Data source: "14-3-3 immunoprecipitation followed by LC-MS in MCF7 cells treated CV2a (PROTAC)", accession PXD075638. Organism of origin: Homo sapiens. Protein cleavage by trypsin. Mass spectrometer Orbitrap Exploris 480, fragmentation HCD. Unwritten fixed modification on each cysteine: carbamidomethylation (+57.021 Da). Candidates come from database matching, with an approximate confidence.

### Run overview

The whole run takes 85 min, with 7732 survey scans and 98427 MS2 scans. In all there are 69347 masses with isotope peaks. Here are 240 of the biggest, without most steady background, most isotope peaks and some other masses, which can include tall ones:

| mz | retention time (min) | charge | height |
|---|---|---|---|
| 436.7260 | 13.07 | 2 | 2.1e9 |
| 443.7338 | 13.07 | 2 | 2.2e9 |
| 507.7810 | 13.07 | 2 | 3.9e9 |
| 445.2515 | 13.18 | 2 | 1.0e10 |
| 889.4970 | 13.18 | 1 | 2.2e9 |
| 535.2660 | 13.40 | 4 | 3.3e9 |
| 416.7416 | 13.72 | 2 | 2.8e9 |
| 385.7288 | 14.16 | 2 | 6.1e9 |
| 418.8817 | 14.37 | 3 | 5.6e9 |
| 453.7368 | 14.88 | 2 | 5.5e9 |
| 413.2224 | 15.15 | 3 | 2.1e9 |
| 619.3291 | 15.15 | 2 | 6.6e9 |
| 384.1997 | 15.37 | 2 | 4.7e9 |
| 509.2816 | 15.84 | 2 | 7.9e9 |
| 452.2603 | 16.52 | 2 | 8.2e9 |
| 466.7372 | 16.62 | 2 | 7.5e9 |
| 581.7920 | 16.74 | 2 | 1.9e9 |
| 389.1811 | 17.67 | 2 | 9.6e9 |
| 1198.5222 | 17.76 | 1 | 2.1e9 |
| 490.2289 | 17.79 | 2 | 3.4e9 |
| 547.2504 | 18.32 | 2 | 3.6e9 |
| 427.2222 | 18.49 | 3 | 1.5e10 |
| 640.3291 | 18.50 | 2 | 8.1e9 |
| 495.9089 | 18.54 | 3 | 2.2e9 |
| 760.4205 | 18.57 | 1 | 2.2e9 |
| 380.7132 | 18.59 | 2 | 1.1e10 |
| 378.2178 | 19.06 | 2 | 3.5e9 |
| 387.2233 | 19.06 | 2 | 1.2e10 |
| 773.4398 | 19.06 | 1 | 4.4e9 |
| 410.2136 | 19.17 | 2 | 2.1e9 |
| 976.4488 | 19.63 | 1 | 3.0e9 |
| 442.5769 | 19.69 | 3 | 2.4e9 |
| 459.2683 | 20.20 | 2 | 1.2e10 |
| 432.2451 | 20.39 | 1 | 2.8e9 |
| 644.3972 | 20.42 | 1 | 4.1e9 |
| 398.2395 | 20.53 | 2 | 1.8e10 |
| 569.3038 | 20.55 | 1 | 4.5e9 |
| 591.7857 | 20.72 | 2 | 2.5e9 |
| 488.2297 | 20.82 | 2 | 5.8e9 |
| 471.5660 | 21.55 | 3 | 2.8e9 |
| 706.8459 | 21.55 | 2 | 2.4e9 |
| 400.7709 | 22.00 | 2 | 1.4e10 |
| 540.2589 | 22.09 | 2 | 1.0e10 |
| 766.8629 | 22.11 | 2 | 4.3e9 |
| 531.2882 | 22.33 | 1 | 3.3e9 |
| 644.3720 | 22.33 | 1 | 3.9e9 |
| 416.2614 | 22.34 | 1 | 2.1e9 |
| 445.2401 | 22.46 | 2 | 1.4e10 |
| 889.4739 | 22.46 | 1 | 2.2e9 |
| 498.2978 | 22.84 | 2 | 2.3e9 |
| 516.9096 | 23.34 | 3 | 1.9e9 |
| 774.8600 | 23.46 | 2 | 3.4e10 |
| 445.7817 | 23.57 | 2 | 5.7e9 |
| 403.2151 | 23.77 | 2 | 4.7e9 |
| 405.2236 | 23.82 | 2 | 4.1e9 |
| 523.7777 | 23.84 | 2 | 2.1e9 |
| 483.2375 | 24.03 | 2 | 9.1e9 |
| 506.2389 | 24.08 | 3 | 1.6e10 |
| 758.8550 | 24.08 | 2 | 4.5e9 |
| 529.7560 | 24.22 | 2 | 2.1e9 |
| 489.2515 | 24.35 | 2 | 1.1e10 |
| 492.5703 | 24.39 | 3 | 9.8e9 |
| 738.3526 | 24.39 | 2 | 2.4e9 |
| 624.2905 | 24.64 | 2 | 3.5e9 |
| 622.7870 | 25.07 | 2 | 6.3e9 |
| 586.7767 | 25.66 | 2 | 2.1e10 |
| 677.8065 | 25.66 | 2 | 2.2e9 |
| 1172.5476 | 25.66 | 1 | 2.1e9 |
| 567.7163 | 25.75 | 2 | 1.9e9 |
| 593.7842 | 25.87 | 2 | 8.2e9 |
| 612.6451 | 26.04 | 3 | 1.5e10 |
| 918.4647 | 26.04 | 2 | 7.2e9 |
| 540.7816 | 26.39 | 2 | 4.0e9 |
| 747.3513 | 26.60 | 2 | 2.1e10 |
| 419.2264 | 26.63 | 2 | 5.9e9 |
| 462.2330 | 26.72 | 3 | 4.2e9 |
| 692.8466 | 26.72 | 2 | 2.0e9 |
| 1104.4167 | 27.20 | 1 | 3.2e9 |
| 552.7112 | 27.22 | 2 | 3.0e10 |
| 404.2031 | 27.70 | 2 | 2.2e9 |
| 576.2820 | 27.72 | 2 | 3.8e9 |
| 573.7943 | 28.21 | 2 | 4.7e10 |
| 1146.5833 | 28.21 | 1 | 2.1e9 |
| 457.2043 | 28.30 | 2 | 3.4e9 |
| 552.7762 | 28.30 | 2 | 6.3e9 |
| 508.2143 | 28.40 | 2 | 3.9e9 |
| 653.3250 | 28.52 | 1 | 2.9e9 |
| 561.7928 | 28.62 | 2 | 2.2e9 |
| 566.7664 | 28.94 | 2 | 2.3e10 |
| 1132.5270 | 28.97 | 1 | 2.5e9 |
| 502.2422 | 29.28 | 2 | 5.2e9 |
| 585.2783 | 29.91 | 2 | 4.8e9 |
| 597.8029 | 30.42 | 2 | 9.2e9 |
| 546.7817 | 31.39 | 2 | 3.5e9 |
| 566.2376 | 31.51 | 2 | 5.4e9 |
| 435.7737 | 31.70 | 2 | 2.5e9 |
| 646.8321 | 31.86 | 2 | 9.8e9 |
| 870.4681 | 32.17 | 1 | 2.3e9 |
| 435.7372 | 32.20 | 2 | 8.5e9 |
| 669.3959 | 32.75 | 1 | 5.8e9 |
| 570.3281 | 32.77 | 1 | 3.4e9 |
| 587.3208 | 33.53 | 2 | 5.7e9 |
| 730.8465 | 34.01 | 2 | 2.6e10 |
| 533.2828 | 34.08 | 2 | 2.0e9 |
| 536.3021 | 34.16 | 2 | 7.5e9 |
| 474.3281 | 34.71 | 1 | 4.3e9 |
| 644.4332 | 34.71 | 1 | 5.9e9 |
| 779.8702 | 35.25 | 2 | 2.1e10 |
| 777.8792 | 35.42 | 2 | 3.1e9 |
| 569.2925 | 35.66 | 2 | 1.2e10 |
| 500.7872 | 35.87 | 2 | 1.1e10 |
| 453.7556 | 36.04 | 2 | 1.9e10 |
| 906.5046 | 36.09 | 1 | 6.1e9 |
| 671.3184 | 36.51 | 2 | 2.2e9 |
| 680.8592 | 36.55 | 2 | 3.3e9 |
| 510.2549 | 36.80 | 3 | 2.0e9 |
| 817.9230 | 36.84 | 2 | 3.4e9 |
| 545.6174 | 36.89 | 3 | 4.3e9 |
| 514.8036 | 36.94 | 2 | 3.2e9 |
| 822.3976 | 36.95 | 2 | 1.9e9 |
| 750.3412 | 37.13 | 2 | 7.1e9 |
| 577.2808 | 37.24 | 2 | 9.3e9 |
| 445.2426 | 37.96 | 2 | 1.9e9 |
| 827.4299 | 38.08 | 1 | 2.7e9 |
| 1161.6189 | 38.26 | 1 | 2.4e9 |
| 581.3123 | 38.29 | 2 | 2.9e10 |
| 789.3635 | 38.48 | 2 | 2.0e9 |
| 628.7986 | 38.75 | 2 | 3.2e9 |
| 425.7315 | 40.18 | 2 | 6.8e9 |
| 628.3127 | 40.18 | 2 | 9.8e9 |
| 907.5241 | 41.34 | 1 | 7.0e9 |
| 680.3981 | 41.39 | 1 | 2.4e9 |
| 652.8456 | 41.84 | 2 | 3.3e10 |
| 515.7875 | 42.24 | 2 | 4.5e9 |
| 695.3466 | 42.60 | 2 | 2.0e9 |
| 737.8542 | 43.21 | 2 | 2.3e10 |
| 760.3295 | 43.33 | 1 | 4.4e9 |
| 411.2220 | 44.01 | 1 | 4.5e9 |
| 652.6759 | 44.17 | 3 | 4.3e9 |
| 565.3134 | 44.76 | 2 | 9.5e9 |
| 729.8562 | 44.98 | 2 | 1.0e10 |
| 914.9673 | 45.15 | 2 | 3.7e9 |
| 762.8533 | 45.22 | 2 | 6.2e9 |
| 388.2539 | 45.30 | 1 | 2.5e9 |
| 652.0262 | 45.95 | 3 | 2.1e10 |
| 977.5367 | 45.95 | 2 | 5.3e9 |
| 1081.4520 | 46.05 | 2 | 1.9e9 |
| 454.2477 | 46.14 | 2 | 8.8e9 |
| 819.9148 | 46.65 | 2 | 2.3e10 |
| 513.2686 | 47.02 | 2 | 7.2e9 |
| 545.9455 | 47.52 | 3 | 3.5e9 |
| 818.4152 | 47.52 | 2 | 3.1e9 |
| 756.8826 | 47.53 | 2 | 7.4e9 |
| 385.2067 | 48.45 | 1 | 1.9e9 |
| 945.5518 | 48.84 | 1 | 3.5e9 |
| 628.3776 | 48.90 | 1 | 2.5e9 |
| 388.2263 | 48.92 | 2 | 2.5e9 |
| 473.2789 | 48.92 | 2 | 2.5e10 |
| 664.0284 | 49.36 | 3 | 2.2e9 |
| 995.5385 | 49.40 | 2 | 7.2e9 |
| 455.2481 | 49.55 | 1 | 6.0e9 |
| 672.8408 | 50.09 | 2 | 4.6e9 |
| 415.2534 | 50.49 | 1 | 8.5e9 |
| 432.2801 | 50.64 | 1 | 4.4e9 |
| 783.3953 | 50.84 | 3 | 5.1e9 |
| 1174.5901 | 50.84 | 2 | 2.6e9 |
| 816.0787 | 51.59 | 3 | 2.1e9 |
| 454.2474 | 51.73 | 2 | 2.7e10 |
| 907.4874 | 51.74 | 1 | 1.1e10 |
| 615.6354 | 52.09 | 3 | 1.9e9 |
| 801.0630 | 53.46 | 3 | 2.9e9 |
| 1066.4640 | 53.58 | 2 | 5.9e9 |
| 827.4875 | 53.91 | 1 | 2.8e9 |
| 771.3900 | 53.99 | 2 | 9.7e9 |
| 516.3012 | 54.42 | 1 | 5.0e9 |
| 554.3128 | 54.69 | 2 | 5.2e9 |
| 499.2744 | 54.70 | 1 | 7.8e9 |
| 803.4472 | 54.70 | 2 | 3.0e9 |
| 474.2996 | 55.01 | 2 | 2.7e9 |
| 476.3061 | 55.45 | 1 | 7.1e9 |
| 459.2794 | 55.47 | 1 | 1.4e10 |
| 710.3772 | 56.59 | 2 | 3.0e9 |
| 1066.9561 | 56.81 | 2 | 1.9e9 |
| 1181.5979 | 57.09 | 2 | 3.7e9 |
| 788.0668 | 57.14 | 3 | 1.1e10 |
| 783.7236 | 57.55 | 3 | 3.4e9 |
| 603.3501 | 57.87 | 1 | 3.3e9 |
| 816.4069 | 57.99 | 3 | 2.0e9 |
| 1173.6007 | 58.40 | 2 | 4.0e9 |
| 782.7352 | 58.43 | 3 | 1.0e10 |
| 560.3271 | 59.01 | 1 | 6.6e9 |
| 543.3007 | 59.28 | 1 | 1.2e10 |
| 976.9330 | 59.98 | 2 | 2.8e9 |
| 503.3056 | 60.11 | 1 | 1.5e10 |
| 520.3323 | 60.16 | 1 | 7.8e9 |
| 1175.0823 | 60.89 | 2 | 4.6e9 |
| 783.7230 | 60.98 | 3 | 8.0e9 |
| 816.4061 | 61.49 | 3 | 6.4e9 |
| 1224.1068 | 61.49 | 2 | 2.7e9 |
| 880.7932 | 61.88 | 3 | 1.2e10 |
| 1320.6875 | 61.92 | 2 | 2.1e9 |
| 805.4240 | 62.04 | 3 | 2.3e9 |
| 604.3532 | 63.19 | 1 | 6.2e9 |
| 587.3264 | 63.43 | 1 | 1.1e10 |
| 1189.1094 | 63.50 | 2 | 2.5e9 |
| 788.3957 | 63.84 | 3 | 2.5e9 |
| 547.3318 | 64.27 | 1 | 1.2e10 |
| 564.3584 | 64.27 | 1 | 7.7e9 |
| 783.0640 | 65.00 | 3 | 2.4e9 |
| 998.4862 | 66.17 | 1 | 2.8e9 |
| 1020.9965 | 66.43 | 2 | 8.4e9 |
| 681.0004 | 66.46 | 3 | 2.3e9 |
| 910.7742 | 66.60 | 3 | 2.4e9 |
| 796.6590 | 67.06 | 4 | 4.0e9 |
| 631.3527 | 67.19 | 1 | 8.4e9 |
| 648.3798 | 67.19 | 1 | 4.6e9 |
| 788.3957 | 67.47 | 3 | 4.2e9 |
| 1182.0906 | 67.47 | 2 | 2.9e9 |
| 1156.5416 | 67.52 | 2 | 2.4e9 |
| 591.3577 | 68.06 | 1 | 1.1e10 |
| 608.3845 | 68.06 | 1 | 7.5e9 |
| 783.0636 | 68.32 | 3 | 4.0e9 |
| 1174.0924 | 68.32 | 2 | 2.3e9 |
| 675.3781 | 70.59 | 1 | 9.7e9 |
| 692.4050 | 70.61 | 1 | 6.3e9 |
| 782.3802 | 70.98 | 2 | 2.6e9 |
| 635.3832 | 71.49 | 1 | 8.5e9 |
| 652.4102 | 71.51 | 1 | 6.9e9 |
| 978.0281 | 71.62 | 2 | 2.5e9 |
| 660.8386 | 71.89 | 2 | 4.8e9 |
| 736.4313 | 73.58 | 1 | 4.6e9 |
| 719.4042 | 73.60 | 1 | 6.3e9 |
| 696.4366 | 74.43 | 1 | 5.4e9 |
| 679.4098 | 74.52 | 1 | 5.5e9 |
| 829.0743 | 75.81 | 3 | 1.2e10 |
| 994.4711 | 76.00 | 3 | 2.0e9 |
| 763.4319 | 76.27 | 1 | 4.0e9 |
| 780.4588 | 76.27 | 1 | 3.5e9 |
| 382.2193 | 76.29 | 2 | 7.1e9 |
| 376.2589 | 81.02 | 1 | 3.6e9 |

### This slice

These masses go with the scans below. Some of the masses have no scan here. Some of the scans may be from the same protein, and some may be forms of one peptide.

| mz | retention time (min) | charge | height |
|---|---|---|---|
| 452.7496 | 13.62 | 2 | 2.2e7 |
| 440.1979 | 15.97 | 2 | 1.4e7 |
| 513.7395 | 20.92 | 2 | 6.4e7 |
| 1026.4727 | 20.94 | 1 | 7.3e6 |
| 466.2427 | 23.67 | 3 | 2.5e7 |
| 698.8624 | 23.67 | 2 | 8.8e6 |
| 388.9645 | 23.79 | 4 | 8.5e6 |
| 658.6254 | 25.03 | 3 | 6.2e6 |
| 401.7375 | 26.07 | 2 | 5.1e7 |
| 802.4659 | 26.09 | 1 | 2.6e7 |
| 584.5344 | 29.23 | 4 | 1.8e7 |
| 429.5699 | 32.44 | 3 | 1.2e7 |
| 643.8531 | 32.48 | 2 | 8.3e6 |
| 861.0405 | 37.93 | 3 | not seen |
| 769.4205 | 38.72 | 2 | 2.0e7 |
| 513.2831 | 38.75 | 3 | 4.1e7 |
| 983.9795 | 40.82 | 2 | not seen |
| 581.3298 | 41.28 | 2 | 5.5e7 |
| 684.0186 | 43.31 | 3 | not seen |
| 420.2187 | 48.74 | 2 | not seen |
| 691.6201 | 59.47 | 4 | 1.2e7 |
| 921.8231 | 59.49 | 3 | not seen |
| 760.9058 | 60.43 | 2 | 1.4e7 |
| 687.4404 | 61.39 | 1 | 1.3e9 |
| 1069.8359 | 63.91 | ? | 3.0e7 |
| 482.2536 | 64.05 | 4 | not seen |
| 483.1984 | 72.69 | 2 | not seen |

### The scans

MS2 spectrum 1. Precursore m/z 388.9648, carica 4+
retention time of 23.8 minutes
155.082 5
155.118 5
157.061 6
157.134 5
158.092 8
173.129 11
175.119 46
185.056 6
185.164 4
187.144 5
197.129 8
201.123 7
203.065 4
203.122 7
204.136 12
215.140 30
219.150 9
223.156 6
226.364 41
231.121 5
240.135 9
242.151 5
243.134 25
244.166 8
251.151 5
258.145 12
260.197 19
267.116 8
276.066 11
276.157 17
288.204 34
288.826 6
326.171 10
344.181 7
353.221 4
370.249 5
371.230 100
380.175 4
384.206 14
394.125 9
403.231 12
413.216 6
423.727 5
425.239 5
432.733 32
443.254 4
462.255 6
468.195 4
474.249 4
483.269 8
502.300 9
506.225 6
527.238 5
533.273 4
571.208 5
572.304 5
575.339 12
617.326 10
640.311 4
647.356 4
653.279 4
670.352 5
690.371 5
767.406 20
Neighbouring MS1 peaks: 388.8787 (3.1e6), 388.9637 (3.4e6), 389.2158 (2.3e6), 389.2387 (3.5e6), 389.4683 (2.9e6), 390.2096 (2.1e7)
Top hit: LETVFVPPEKHEK (prob. 99%)
Peaks accounted for: 276.157 y2 | 413.216 y3 | 670.352 y5 | 767.406 y6 | 384.206 y6++ | 432.733 y7++ | 288.826 y7+++ | 243.134 b2 | 344.181 b3 | 443.254 b4 | 258.145 y2-H2O | 423.727 y7-H2O++ | 647.356 y11-NH3++ | 326.171 b3-H2O | 425.239 b4-H2O | 572.304 b5-H2O | 215.140 a2

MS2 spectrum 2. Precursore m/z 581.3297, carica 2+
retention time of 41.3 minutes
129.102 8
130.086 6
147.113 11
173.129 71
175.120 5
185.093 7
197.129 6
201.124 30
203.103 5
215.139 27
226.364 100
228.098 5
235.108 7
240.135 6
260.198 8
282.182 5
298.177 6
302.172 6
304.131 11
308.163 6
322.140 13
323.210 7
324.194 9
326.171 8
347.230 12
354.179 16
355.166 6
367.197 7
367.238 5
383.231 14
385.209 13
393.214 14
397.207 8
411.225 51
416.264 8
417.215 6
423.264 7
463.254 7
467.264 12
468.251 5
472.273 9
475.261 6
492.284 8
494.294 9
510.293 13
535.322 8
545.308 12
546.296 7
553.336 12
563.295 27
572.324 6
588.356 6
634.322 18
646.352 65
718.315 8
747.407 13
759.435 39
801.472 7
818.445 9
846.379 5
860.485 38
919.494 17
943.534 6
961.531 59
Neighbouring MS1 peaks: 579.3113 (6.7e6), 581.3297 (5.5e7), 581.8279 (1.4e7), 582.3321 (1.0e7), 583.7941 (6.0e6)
Top hit: SLTTITELQR (prob. 99%)
Peaks accounted for: 175.120 y1 | 416.264 y3 | 545.308 y4 | 646.352 y5 | 759.435 y6 | 860.485 y7 | 961.531 y8 | 201.124 b2 | 302.172 b3 | 943.534 y8-H2O | 472.273 y8-H2O++ | 385.209 b4-H2O | 173.129 a2 | 572.324 p-H2O++
Further peaks fit a co-eluting peptide: EITALAPSTMK, charge 2, m/z 581.31; its peaks: 147.113 y1 | 634.322 y6 | 747.407 y7 | 818.445 y8 | 919.494 y9

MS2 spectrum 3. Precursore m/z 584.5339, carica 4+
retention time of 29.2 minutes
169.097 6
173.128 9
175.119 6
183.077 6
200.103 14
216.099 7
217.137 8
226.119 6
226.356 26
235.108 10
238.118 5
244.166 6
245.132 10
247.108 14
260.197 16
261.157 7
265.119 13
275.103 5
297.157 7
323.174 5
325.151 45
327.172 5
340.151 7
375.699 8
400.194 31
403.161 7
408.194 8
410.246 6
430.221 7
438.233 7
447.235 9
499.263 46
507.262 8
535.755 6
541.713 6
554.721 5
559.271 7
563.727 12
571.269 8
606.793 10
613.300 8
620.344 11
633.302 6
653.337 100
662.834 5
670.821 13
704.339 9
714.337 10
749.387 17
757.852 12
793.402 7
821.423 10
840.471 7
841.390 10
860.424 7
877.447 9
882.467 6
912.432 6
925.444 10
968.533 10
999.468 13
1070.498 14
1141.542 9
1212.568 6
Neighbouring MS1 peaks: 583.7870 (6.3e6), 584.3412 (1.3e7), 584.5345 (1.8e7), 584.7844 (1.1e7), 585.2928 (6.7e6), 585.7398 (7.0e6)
Top hit: RQDVPGPASSGAAAASAHAADWNK (prob. 99%)
Peaks accounted for: 261.157 y2 | 447.235 y3 | 633.302 y5 | 704.339 y6 | 841.390 y7 | 912.432 y8 | 999.468 y9 | 1070.498 y10 | 535.755 y10++ | 1141.542 y11 | 571.269 y11++ | 1212.568 y12 | 606.793 y12++ | 670.821 y14++ | 714.337 y15++ | 757.852 y16++ | 400.194 b3 | 499.263 b4 | 653.337 b6 | 327.172 b6++ | 375.699 b7++ | 821.423 b8 | 169.097 int PA | 200.103 int GAA | 216.099 int SGA | 226.119 int GPA | 323.174 int PGPA

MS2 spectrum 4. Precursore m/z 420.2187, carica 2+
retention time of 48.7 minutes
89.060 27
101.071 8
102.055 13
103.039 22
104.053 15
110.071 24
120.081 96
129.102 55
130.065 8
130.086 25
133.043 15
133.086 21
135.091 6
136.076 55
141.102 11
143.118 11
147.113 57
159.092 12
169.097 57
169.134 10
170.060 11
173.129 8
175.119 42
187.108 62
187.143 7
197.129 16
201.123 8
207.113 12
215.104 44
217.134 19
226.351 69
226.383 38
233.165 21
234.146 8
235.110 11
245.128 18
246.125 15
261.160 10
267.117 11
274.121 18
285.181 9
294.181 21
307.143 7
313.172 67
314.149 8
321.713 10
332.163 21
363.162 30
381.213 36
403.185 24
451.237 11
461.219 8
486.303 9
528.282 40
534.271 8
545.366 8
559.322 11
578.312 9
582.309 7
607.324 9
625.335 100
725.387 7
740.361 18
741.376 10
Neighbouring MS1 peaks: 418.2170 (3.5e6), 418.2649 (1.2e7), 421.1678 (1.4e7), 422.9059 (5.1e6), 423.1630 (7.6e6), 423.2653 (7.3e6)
Top hit: VDPFSFK (prob. 99%)
Peaks accounted for: 147.113 y1 | 294.181 y2 | 381.213 y3 | 528.282 y4 | 625.335 y5 | 313.172 y5++ | 740.361 y6 | 215.104 b2 | 129.102 y1-H2O | 130.086 y1-NH3 | 607.324 y5-H2O | 187.108 a2 | 314.149 int PFS-H2O | 332.163 int PFS | 120.081 imm(F)

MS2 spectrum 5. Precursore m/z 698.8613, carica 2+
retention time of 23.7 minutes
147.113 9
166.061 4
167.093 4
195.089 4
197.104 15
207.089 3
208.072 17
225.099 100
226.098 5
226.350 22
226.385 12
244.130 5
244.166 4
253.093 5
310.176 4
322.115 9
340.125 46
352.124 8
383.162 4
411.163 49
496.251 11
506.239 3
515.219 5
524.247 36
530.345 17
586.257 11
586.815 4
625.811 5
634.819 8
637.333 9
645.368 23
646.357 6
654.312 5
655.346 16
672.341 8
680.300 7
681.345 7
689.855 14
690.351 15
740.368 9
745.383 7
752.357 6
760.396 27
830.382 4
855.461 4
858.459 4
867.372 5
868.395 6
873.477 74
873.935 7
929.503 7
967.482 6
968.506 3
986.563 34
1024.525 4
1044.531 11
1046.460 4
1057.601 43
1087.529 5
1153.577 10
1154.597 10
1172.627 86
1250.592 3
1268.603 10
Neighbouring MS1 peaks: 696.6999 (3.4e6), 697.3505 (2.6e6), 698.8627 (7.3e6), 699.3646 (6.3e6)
Top hit: SHDAIIDDLNRK (prob. 99%)
Peaks accounted for: 147.113 y1 | 530.345 y4 | 645.368 y5 | 760.396 y6 | 873.477 y7 | 986.563 y8 | 1057.601 y9 | 1172.627 y10 | 586.815 y10++ | 655.346 y11++ | 225.099 b2 | 340.125 b3 | 411.163 b4 | 524.247 b5 | 637.333 b6 | 752.357 b7 | 625.811 b11++ | 855.461 y7-H2O | 207.089 b2-H2O | 322.115 b3-H2O | 506.239 b5-H2O | 197.104 a2 | 496.251 a5 | 689.855 p-H2O++ | 690.351 p-NH3++ | 253.093 int HD
Further peaks fit a co-eluting peptide: RGEGDAPFSEPGTTSTQRPSSPETATK, charge 4, m/z 698.58; its peaks: 515.219 b5 | 586.257 b6 | 830.382 b8 | 1046.460 b10

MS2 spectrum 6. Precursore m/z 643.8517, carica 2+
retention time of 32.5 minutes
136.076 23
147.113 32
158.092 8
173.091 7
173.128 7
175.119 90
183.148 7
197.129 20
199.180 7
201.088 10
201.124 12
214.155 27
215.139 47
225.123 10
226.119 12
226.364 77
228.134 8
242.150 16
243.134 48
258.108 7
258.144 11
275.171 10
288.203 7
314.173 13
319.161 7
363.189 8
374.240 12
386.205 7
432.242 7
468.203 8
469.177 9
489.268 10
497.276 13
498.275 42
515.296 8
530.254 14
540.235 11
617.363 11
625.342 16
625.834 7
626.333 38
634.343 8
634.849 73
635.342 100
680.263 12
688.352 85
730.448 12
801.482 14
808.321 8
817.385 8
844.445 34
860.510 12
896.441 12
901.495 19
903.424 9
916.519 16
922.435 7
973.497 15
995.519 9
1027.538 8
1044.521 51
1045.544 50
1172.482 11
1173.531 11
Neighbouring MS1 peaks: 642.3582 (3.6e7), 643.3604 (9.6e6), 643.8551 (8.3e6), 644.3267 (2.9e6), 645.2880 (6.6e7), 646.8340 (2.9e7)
Top hit: QLEDALKDVQK (prob. 99%)
Peaks accounted for: 147.113 y1 | 275.171 y2 | 374.240 y3 | 489.268 y4 | 617.363 y5 | 730.448 y6 | 801.482 y7 | 916.519 y8 | 1045.544 y9 | 242.150 b2 | 258.144 y2-NH3 | 1027.538 y9-H2O | 225.123 b2-NH3 | 540.235 b5-NH3 | 896.441 b8-NH3 | 214.155 a2 | 634.849 p-H2O++ | 635.342 p-NH3++

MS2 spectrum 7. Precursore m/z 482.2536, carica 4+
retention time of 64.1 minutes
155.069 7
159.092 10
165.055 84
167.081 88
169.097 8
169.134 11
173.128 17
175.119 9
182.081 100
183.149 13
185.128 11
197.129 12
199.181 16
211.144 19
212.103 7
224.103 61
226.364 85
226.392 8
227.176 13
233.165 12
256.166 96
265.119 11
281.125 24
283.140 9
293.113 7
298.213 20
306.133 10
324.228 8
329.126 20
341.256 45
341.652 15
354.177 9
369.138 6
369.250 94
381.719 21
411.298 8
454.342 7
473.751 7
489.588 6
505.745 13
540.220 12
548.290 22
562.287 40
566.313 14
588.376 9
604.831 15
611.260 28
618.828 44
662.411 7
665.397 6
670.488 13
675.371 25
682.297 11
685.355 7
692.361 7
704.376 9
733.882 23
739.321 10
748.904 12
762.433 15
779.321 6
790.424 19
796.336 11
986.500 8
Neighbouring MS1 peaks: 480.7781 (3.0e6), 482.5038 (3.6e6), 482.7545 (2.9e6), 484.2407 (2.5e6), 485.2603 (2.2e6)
Top hit: LPATLTDHHHLLFTFY (prob. 90%)
Peaks accounted for: 182.081 y1 | 211.144 b2 | 986.500 b9 | 562.287 b10++ | 618.828 b11++ | 675.371 b12++ | 748.904 b13++ | 790.424 b14-H2O++ | 183.149 a2

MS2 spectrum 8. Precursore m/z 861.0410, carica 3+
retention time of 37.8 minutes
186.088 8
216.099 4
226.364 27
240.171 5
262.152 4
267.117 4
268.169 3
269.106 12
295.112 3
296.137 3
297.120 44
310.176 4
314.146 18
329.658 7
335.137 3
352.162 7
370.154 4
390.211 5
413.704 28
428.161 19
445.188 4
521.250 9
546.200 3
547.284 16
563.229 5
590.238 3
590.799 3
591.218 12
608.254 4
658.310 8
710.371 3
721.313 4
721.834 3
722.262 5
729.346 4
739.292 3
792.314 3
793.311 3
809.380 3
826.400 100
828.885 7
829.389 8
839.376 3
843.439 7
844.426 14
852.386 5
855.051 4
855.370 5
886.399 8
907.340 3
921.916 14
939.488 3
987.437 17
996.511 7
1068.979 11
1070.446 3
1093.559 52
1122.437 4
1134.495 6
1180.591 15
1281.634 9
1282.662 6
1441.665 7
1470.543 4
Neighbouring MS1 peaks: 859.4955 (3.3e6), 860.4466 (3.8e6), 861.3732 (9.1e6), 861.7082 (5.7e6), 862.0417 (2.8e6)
Top hit: QGQMYMADSQCTSPGIPAHMQSR (prob. 99%)
Peaks accounted for: 262.152 y2 | 390.211 y3 | 521.250 y4 | 658.310 y5 | 329.658 y5++ | 729.346 y6 | 826.400 y7 | 413.704 y7++ | 939.488 y8 | 996.511 y9 | 1093.559 y10 | 547.284 y10++ | 1180.591 y11 | 590.799 y11++ | 1281.634 y12 | 1441.665 y13 | 828.885 y15++ | 886.399 y16++ | 921.916 y17++ | 987.437 y18++ | 1134.495 y20++ | 186.088 b2 | 314.146 b3 | 445.188 b4 | 608.254 b5 | 739.292 b6 | 809.380 y7-NH3 | 296.137 b3-H2O | 297.120 b3-NH3 | 428.161 b4-NH3 | 590.238 b5-H2O | 722.262 b6-NH3 | 792.314 b7-H2O | 907.340 b8-H2O | 1122.437 b10-H2O | 1470.543 b13-H2O | 855.370 p-NH3+++ | 216.099 int SQ | 267.117 int MY-CO | 269.106 int HM | 295.112 int MY | 829.389 y15++ isotope

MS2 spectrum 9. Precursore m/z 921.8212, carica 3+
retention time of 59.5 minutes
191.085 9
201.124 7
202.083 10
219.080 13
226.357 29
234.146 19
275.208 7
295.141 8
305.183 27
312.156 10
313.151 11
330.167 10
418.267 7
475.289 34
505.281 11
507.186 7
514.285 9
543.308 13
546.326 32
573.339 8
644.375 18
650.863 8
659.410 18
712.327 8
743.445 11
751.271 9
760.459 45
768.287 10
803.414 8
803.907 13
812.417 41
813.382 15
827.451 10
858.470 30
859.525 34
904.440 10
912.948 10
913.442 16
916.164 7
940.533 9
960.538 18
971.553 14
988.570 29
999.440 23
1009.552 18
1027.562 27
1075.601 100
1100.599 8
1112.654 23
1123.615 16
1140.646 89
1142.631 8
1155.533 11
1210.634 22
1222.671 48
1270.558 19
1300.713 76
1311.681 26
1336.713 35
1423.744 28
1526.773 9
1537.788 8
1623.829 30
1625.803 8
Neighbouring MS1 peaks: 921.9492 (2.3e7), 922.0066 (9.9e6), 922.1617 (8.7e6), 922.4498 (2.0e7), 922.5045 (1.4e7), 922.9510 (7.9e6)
Top hit: SMLRPLELSLPSQTSYSENEILKK (prob. 90%)
Peaks accounted for: 275.208 y2 | 960.538 y8 | 1210.634 y10 | 1311.681 y11 | 1526.773 y13 | 1623.829 y14 | 812.417 y14++ | 219.080 b2 | 827.451 b7 | 940.533 b8 | 1027.562 b9 | 514.285 b9++ | 1140.646 b10 | 803.414 y14-H2O++ | 803.907 y14-NH3++ | 1009.552 b9-H2O | 505.281 b9-H2O++ | 191.085 a2 | 1112.654 a10 | 295.141 int PSQ-H2O | 312.156 int ELS-H2O | 313.151 int PSQ | 330.167 int ELS
Further peaks fit a co-eluting peptide: MSSNSNFSEVTLAGLASK, charge 2, m/z 921.95; its peaks: 234.146 y2 | 305.183 y3 | 418.267 y4 | 475.289 y5 | 507.186 b5 | 546.326 y6 | 659.410 y7 | 760.459 y8 | 859.525 y9 | 988.570 y10 | 1075.601 y11 | 1222.671 y12 | 1336.713 y13 | 1423.744 y14 | 1537.788 y15

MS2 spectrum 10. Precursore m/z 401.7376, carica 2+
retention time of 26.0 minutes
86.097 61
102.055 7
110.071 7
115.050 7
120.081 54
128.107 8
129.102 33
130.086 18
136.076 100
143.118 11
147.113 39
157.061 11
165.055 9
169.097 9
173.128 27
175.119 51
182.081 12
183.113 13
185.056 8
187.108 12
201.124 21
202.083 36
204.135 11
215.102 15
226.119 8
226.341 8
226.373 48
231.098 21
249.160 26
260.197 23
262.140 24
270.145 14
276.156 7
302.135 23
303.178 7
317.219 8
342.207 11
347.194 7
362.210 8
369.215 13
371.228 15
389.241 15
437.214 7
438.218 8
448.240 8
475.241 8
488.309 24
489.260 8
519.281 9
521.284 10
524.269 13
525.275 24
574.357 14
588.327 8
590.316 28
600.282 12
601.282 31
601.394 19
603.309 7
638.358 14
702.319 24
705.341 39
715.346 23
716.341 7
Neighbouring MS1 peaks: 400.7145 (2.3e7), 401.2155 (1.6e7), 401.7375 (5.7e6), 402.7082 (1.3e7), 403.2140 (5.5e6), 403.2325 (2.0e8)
Top hit: SNIVELK (prob. 99%)
Peaks accounted for: 147.113 y1 | 260.197 y2 | 389.241 y3 | 488.309 y4 | 601.394 y5 | 202.083 b2 | 129.102 y1-H2O | 130.086 y1-NH3 | 371.228 y3-H2O | 185.056 b2-NH3 | 638.358 b6-H2O | 86.097 imm(L/I) | 102.055 imm(E)

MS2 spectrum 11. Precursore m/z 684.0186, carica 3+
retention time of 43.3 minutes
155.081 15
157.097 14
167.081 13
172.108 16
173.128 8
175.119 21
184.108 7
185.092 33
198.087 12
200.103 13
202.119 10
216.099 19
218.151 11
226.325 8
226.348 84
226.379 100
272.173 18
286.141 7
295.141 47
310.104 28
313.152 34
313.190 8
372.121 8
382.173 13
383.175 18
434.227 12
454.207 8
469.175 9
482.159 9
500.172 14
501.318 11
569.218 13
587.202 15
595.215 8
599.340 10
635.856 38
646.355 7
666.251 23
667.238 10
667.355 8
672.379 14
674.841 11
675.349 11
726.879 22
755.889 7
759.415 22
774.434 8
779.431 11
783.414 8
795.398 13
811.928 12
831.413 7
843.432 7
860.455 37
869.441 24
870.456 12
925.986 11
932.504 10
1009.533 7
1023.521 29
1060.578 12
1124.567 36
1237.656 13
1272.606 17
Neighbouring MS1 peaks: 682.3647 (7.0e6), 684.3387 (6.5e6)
Top hit: QALN[Deamidated]GLSQLTYTSGNPTKR (prob. 90%)
Peaks accounted for: 175.119 y1 | 501.318 y4 | 672.379 y6 | 759.415 y7 | 860.455 y8 | 1023.521 y9 | 1124.567 y10 | 1237.656 y11 | 726.879 y13++ | 783.414 y14++ | 811.928 y15++ | 869.441 y16++ | 925.986 y17++ | 200.103 b2 | 313.190 b3 | 843.432 y8-NH3 | 674.841 y12-NH3++ | 795.398 b8-H2O | 1009.533 b10-H2O | 172.108 a2 | 286.141 int LN[Deamidated]G | 295.141 int NPT-H2O | 313.152 int NPT

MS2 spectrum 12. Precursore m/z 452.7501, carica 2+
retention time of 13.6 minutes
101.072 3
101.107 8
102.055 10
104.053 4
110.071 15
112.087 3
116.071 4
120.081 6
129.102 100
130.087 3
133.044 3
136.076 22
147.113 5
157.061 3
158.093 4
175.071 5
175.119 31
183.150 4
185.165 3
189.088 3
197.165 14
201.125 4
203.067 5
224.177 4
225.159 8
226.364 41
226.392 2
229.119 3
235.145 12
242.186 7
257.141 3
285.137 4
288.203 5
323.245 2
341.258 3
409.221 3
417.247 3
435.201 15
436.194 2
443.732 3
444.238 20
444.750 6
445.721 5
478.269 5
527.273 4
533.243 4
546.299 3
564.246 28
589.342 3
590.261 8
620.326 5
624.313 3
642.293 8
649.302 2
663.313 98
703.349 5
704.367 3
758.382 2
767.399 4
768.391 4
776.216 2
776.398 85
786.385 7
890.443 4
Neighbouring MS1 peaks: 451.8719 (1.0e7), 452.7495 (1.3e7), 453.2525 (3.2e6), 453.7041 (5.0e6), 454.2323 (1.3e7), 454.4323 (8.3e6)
Top hit: KLVEMER (prob. 99%)
Peaks accounted for: 175.119 y1 | 435.201 y3 | 564.246 y4 | 663.313 y5 | 776.398 y6 | 242.186 b2 | 341.258 b3 | 158.093 y1-NH3 | 758.382 y6-H2O | 224.177 b2-H2O | 225.159 b2-NH3 | 323.245 b3-H2O | 101.107 a1 | 444.238 p-NH3++ | 201.125 int VE-CO | 229.119 int VE | 102.055 imm(E) | 104.053 imm(M) | 112.087 imm(R-NH3)

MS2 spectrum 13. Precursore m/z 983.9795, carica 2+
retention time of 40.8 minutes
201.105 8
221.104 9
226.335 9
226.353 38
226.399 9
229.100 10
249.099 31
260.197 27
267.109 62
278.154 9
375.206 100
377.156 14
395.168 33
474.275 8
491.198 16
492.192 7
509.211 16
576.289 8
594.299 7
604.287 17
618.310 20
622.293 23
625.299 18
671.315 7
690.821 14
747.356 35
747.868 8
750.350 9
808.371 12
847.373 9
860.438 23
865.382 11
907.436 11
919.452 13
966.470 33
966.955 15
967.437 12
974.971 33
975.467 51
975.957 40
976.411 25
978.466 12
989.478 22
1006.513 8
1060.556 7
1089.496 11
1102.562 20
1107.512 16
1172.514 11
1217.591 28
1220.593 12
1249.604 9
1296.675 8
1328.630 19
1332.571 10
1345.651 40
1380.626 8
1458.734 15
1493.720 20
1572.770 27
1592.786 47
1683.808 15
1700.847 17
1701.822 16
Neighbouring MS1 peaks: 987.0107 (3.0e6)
Top hit: EHQNIQDLEIENEDLK (prob. 90%)
Peaks accounted for: 260.197 y2 | 618.310 y5 | 747.356 y6 | 860.438 y7 | 989.478 y8 | 1102.562 y9 | 1217.591 y10 | 1345.651 y11 | 1458.734 y12 | 1572.770 y13 | 1700.847 y14 | 919.452 y15++ | 267.109 b2 | 395.168 b3 | 509.211 b4 | 622.293 b5 | 750.350 b6 | 865.382 b7 | 978.466 b8 | 1107.512 b9 | 1220.593 b10 | 1328.630 y11-NH3 | 1683.808 y14-NH3 | 249.099 b2-H2O | 377.156 b3-H2O | 491.198 b4-H2O | 604.287 b5-H2O | 847.373 b7-H2O | 1089.496 b9-H2O | 594.299 a5 | 974.971 p-H2O++ | 975.467 p-NH3++

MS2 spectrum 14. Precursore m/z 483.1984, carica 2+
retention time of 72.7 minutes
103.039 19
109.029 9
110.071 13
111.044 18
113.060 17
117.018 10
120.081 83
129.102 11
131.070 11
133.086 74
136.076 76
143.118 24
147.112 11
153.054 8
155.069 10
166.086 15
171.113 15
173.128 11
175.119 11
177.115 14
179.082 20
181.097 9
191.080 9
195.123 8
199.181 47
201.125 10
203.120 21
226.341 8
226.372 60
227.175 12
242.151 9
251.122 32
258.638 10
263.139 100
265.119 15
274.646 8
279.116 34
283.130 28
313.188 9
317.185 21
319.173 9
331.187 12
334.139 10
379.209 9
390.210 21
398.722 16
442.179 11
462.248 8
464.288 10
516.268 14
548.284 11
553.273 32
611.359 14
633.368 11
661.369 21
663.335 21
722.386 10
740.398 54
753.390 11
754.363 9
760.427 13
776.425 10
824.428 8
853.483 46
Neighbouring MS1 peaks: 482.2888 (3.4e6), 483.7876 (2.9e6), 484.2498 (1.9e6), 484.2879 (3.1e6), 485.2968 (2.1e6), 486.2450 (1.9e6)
Top hit: FMYCTPF (prob. 85%) / another sequence or form (prob. 15%)
Peaks accounted for: 166.086 y1 | 263.139 y2 | 279.116 b2 | 442.179 b3 | 251.122 a2 | 120.081 imm(F) | 136.076 imm(Y)

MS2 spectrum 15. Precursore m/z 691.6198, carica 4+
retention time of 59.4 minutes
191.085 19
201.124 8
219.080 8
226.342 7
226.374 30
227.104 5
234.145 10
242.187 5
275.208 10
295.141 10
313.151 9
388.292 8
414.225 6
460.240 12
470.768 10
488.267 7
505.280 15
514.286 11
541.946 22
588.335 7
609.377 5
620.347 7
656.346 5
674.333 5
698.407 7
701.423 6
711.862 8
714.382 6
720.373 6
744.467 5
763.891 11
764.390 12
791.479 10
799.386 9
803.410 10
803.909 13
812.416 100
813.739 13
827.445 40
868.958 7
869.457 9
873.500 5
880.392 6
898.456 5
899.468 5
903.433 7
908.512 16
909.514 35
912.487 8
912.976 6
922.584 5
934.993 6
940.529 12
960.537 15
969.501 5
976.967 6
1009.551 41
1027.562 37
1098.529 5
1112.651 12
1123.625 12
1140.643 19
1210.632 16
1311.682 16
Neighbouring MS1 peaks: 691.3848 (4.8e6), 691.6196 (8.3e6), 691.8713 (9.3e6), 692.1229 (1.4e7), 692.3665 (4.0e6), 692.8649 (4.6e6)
The same neutral mass as scan 9, at another charge and at about the same time. Recurring here: that scan's b9, b9++, b10, y2, y8, y10, y11 and y14++.
Top hit: SMLRPLELSLPSQTSYSENEILKK (prob. 99%)
Peaks accounted for: 275.208 y2 | 388.292 y3 | 744.467 y6 | 873.500 y7 | 960.537 y8 | 1210.632 y10 | 1311.682 y11 | 656.346 y11++ | 720.373 y12++ | 763.891 y13++ | 812.416 y14++ | 541.946 y14+++ | 868.958 y15++ | 219.080 b2 | 488.267 b4 | 698.407 b6 | 827.445 b7 | 414.225 b7++ | 940.529 b8 | 470.768 b8++ | 1027.562 b9 | 514.286 b9++ | 1140.643 b10 | 711.862 y12-NH3++ | 803.410 y14-H2O++ | 803.909 y14-NH3++ | 1009.551 b9-H2O | 505.280 b9-H2O++ | 1123.625 b10-NH3 | 191.085 a2 | 1112.651 a10 | 201.124 int LS | 242.187 int LK | 295.141 int PSQ-H2O | 313.151 int PSQ | 764.390 y13++ isotope | 869.457 y15++ isotope

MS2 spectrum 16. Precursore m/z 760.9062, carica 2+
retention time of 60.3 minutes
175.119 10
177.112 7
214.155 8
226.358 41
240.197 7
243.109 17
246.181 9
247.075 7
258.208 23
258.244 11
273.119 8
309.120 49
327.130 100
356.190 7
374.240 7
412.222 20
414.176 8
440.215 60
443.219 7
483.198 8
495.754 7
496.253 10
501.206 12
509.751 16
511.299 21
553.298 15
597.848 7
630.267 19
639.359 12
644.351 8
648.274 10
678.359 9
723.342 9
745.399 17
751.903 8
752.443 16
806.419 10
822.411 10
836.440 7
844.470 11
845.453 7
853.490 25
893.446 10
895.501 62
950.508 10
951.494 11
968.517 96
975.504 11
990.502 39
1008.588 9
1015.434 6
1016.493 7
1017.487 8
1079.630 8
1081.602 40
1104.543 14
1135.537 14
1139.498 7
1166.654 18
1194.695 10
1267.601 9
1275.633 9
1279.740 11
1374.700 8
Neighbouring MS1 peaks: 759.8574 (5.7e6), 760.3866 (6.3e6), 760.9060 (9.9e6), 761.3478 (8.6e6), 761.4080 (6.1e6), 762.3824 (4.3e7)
Top hit: [Gln->pyro-Glu]-QSQLIDTLQHQVK (prob. 99%)
Peaks accounted for: 246.181 y2 | 374.240 y3 | 511.299 y4 | 639.359 y5 | 752.443 y6 | 853.490 y7 | 968.517 y8 | 1081.602 y9 | 1194.695 y10 | 597.848 y10++ | 327.130 b3 | 440.215 b4 | 553.298 b5 | 1275.633 b11 | 1374.700 b12 | 950.508 y8-H2O | 951.494 y8-NH3 | 309.120 b3-H2O | 412.222 a4 | 751.903 p-H2O++
Further peaks fit a co-eluting peptide: MDEPNAEQVYNPSQFENLR, charge 3, m/z 761.01; its peaks: 175.119 y1 | 247.075 b2 | 678.359 y5 | 806.419 y6 | 893.446 y7 | 990.502 y8 | 1104.543 y9 | 1267.601 y10

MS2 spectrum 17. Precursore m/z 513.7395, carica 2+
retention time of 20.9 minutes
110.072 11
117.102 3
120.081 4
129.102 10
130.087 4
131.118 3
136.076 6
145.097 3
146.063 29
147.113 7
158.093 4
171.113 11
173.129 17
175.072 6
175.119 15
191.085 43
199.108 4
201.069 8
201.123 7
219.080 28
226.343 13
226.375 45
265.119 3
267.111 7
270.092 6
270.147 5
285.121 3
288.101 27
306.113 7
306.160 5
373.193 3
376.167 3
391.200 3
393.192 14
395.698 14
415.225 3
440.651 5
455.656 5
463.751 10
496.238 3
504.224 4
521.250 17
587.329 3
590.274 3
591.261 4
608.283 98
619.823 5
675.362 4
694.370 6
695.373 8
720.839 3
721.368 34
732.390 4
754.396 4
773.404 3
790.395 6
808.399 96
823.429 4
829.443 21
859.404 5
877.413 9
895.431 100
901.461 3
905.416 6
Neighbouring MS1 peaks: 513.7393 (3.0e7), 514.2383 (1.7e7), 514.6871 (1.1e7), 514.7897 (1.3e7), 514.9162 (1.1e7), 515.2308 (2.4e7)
Top hit: MSSLSQSMR (prob. 99%)
Peaks accounted for: 175.119 y1 | 306.160 y2 | 393.192 y3 | 521.250 y4 | 608.283 y5 | 721.368 y6 | 808.399 y7 | 895.431 y8 | 219.080 b2 | 306.113 b3 | 158.093 y1-NH3 | 376.167 y3-NH3 | 504.224 y4-NH3 | 590.274 y5-H2O | 591.261 y5-NH3 | 790.395 y7-H2O | 395.698 y7-H2O++ | 877.413 y8-H2O | 201.069 b2-H2O | 288.101 b3-H2O | 191.085 a2 | 173.129 int SL-CO | 175.072 int SS | 201.123 int SL

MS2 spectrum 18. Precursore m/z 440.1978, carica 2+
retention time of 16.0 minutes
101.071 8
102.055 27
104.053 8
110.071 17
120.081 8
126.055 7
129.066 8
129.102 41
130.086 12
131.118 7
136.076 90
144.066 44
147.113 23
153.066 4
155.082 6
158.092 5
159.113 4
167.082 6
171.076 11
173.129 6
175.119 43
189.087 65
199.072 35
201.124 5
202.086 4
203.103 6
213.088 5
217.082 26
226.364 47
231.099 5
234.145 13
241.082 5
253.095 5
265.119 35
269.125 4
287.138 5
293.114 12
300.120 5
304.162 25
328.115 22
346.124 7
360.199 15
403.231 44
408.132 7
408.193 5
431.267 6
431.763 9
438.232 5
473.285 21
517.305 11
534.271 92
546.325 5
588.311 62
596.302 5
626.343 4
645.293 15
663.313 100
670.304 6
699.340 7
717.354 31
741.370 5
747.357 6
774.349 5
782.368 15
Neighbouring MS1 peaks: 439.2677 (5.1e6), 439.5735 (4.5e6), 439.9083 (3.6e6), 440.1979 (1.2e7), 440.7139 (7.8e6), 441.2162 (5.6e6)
Top hit: DTEMVER (prob. 99%)
Peaks accounted for: 175.119 y1 | 304.162 y2 | 403.231 y3 | 534.271 y4 | 663.313 y5 | 217.082 b2 | 346.124 b3 | 158.092 y1-NH3 | 287.138 y2-NH3 | 199.072 b2-H2O | 328.115 b3-H2O | 189.087 a2 | 203.103 int TE-CO | 213.088 int TE-H2O | 231.099 int TE | 102.055 imm(E) | 104.053 imm(M)

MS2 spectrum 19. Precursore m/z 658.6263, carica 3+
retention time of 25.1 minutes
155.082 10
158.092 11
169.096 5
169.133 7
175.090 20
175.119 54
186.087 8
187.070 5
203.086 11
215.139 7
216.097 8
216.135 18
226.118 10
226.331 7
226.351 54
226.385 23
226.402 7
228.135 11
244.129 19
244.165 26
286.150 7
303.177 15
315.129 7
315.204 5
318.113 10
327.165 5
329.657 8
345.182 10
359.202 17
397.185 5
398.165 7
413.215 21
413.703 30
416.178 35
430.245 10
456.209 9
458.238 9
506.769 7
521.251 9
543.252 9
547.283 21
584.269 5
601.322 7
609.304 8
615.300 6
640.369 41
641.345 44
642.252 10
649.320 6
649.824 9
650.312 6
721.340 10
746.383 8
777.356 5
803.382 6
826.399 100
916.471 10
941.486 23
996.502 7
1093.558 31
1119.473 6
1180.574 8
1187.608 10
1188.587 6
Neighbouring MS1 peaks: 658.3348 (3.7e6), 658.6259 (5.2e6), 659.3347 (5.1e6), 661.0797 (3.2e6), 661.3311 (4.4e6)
Compared with scan 8, the neutral mass is about 607.24 Da lighter. Recurring here: that scan's y4, y5++, y7, y7++, y9, y10 and y10++.
Top hit: MADSQCTSPGIPAHMQSR (prob. 98%)
Peaks accounted for: 175.119 y1 | 521.251 y4 | 329.657 y5++ | 826.399 y7 | 413.703 y7++ | 996.502 y9 | 1093.558 y10 | 547.283 y10++ | 721.340 y13++ | 203.086 b2 | 318.113 b3 | 158.092 y1-NH3 | 175.090 a2

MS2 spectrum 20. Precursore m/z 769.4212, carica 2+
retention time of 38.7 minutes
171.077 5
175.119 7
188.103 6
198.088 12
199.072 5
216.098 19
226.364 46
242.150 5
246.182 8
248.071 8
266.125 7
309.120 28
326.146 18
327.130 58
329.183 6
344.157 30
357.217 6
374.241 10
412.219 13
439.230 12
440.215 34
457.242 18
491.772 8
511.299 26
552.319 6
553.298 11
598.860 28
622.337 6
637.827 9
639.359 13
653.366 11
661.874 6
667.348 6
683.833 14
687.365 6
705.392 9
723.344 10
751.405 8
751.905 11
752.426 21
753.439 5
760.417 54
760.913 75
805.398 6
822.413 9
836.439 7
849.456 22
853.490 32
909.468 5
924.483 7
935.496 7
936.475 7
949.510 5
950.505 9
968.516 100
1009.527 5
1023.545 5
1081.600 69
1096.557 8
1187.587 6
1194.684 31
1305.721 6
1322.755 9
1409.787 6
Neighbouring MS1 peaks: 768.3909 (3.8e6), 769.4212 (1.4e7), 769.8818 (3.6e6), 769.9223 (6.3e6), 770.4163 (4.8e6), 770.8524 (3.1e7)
Compared with scan 16, this peptide measures about 17.03 Da heavier. Recurring here: scan 16's y2, y3, y4, y5, y7, y8, y9 and y10. Moved by the same mass: scan 16's b3 to 344.157, b4 to 457.242.
Top hit: QSQLIDTLQHQVK (prob. 99%)
Peaks accounted for: 246.182 y2 | 374.241 y3 | 511.299 y4 | 639.359 y5 | 853.490 y7 | 968.516 y8 | 1081.600 y9 | 1194.684 y10 | 1322.755 y11 | 661.874 y11++ | 1409.787 y12 | 705.392 y12++ | 216.098 b2 | 344.157 b3 | 457.242 b4 | 357.217 y3-NH3 | 622.337 y5-NH3 | 950.505 y8-H2O | 1305.721 y11-NH3 | 653.366 y11-NH3++ | 198.088 b2-H2O | 199.072 b2-NH3 | 326.146 b3-H2O | 327.130 b3-NH3 | 439.230 b4-H2O | 440.215 b4-NH3 | 552.319 b5-H2O | 553.298 b5-NH3 | 667.348 b6-H2O | 1009.527 b9-H2O | 637.827 b11-H2O++ | 687.365 b12-H2O++ | 188.103 a2 | 760.417 p-H2O++ | 760.913 p-NH3++ | 242.150 int QL | 266.125 int QH | 329.183 int SQL

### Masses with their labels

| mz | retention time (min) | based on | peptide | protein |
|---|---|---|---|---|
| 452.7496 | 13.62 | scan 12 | KLVEMER | UACA |
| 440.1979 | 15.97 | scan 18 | DTEMVER | DOCK7 |
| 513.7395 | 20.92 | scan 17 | MSSLSQSMR | UACA |
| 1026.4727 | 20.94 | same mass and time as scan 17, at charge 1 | MSSLSQSMR | UACA |
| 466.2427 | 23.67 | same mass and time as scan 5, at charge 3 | SHDAIIDDLNRK | UACA |
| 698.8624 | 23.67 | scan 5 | SHDAIIDDLNRK | UACA |
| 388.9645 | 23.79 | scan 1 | LETVFVPPEKHEK | UACA |
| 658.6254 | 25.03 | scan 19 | MADSQCTSPGIPAHMQSR | UACA |
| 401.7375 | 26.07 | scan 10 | SNIVELK | UACA |
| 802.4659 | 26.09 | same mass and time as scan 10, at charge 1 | SNIVELK | UACA |
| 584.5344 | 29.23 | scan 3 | RQDVPGPASSGAAAASAHAADWNK | UACA |
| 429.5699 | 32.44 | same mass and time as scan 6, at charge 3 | QLEDALKDVQK | UACA |
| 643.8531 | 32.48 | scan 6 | QLEDALKDVQK | UACA |
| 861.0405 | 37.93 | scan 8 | QGQMYMADSQCTSPGIPAHMQSR | UACA |
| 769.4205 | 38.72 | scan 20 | QSQLIDTLQHQVK | UACA |
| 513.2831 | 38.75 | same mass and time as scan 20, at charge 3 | QSQLIDTLQHQVK | UACA |
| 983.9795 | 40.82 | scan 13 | EHQNIQDLEIENEDLK | UACA |
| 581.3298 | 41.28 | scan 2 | SLTTITELQR | UACA |
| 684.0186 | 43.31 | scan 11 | QALN[Deamidated]GLSQLTYTSGNPTKR | UACA |
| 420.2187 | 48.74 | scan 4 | VDPFSFK | MAP3K5 |
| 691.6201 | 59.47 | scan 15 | SMLRPLELSLPSQTSYSENEILKK | UACA |
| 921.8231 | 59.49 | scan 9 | SMLRPLELSLPSQTSYSENEILKK | UACA |
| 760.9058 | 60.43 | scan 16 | [Gln->pyro-Glu]-QSQLIDTLQHQVK | UACA |
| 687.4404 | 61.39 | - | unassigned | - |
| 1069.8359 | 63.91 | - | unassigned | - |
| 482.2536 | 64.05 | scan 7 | LPATLTDHHHLLFTFY | DOCK7 |
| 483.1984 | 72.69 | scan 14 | FMYCTPF | DOCK7 |

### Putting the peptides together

- Scans 1, 2, 3, 5, 6, 8, 9, 10, 11, 12, 13, 15, 16, 17, 19 and 20: 14 peptides of Uveal autoantigen with coiled-coil domains and ankyrin repeats (UACA, Q9BZF9). These scans cover residues 10-33, 292-307, 398-444, 494-504, 649-655, 756-767, 799-811, 818-824, 932-940, 1296-1305 and 1333-1364 of its 1416 residues.
- Scans 7, 14 and 18: 3 peptides of Dedicator of cytokinesis protein 7 (DOCK7, Q96N67). These scans cover residues 636-651, 1063-1069 and 1941-1947 of its 2140 residues.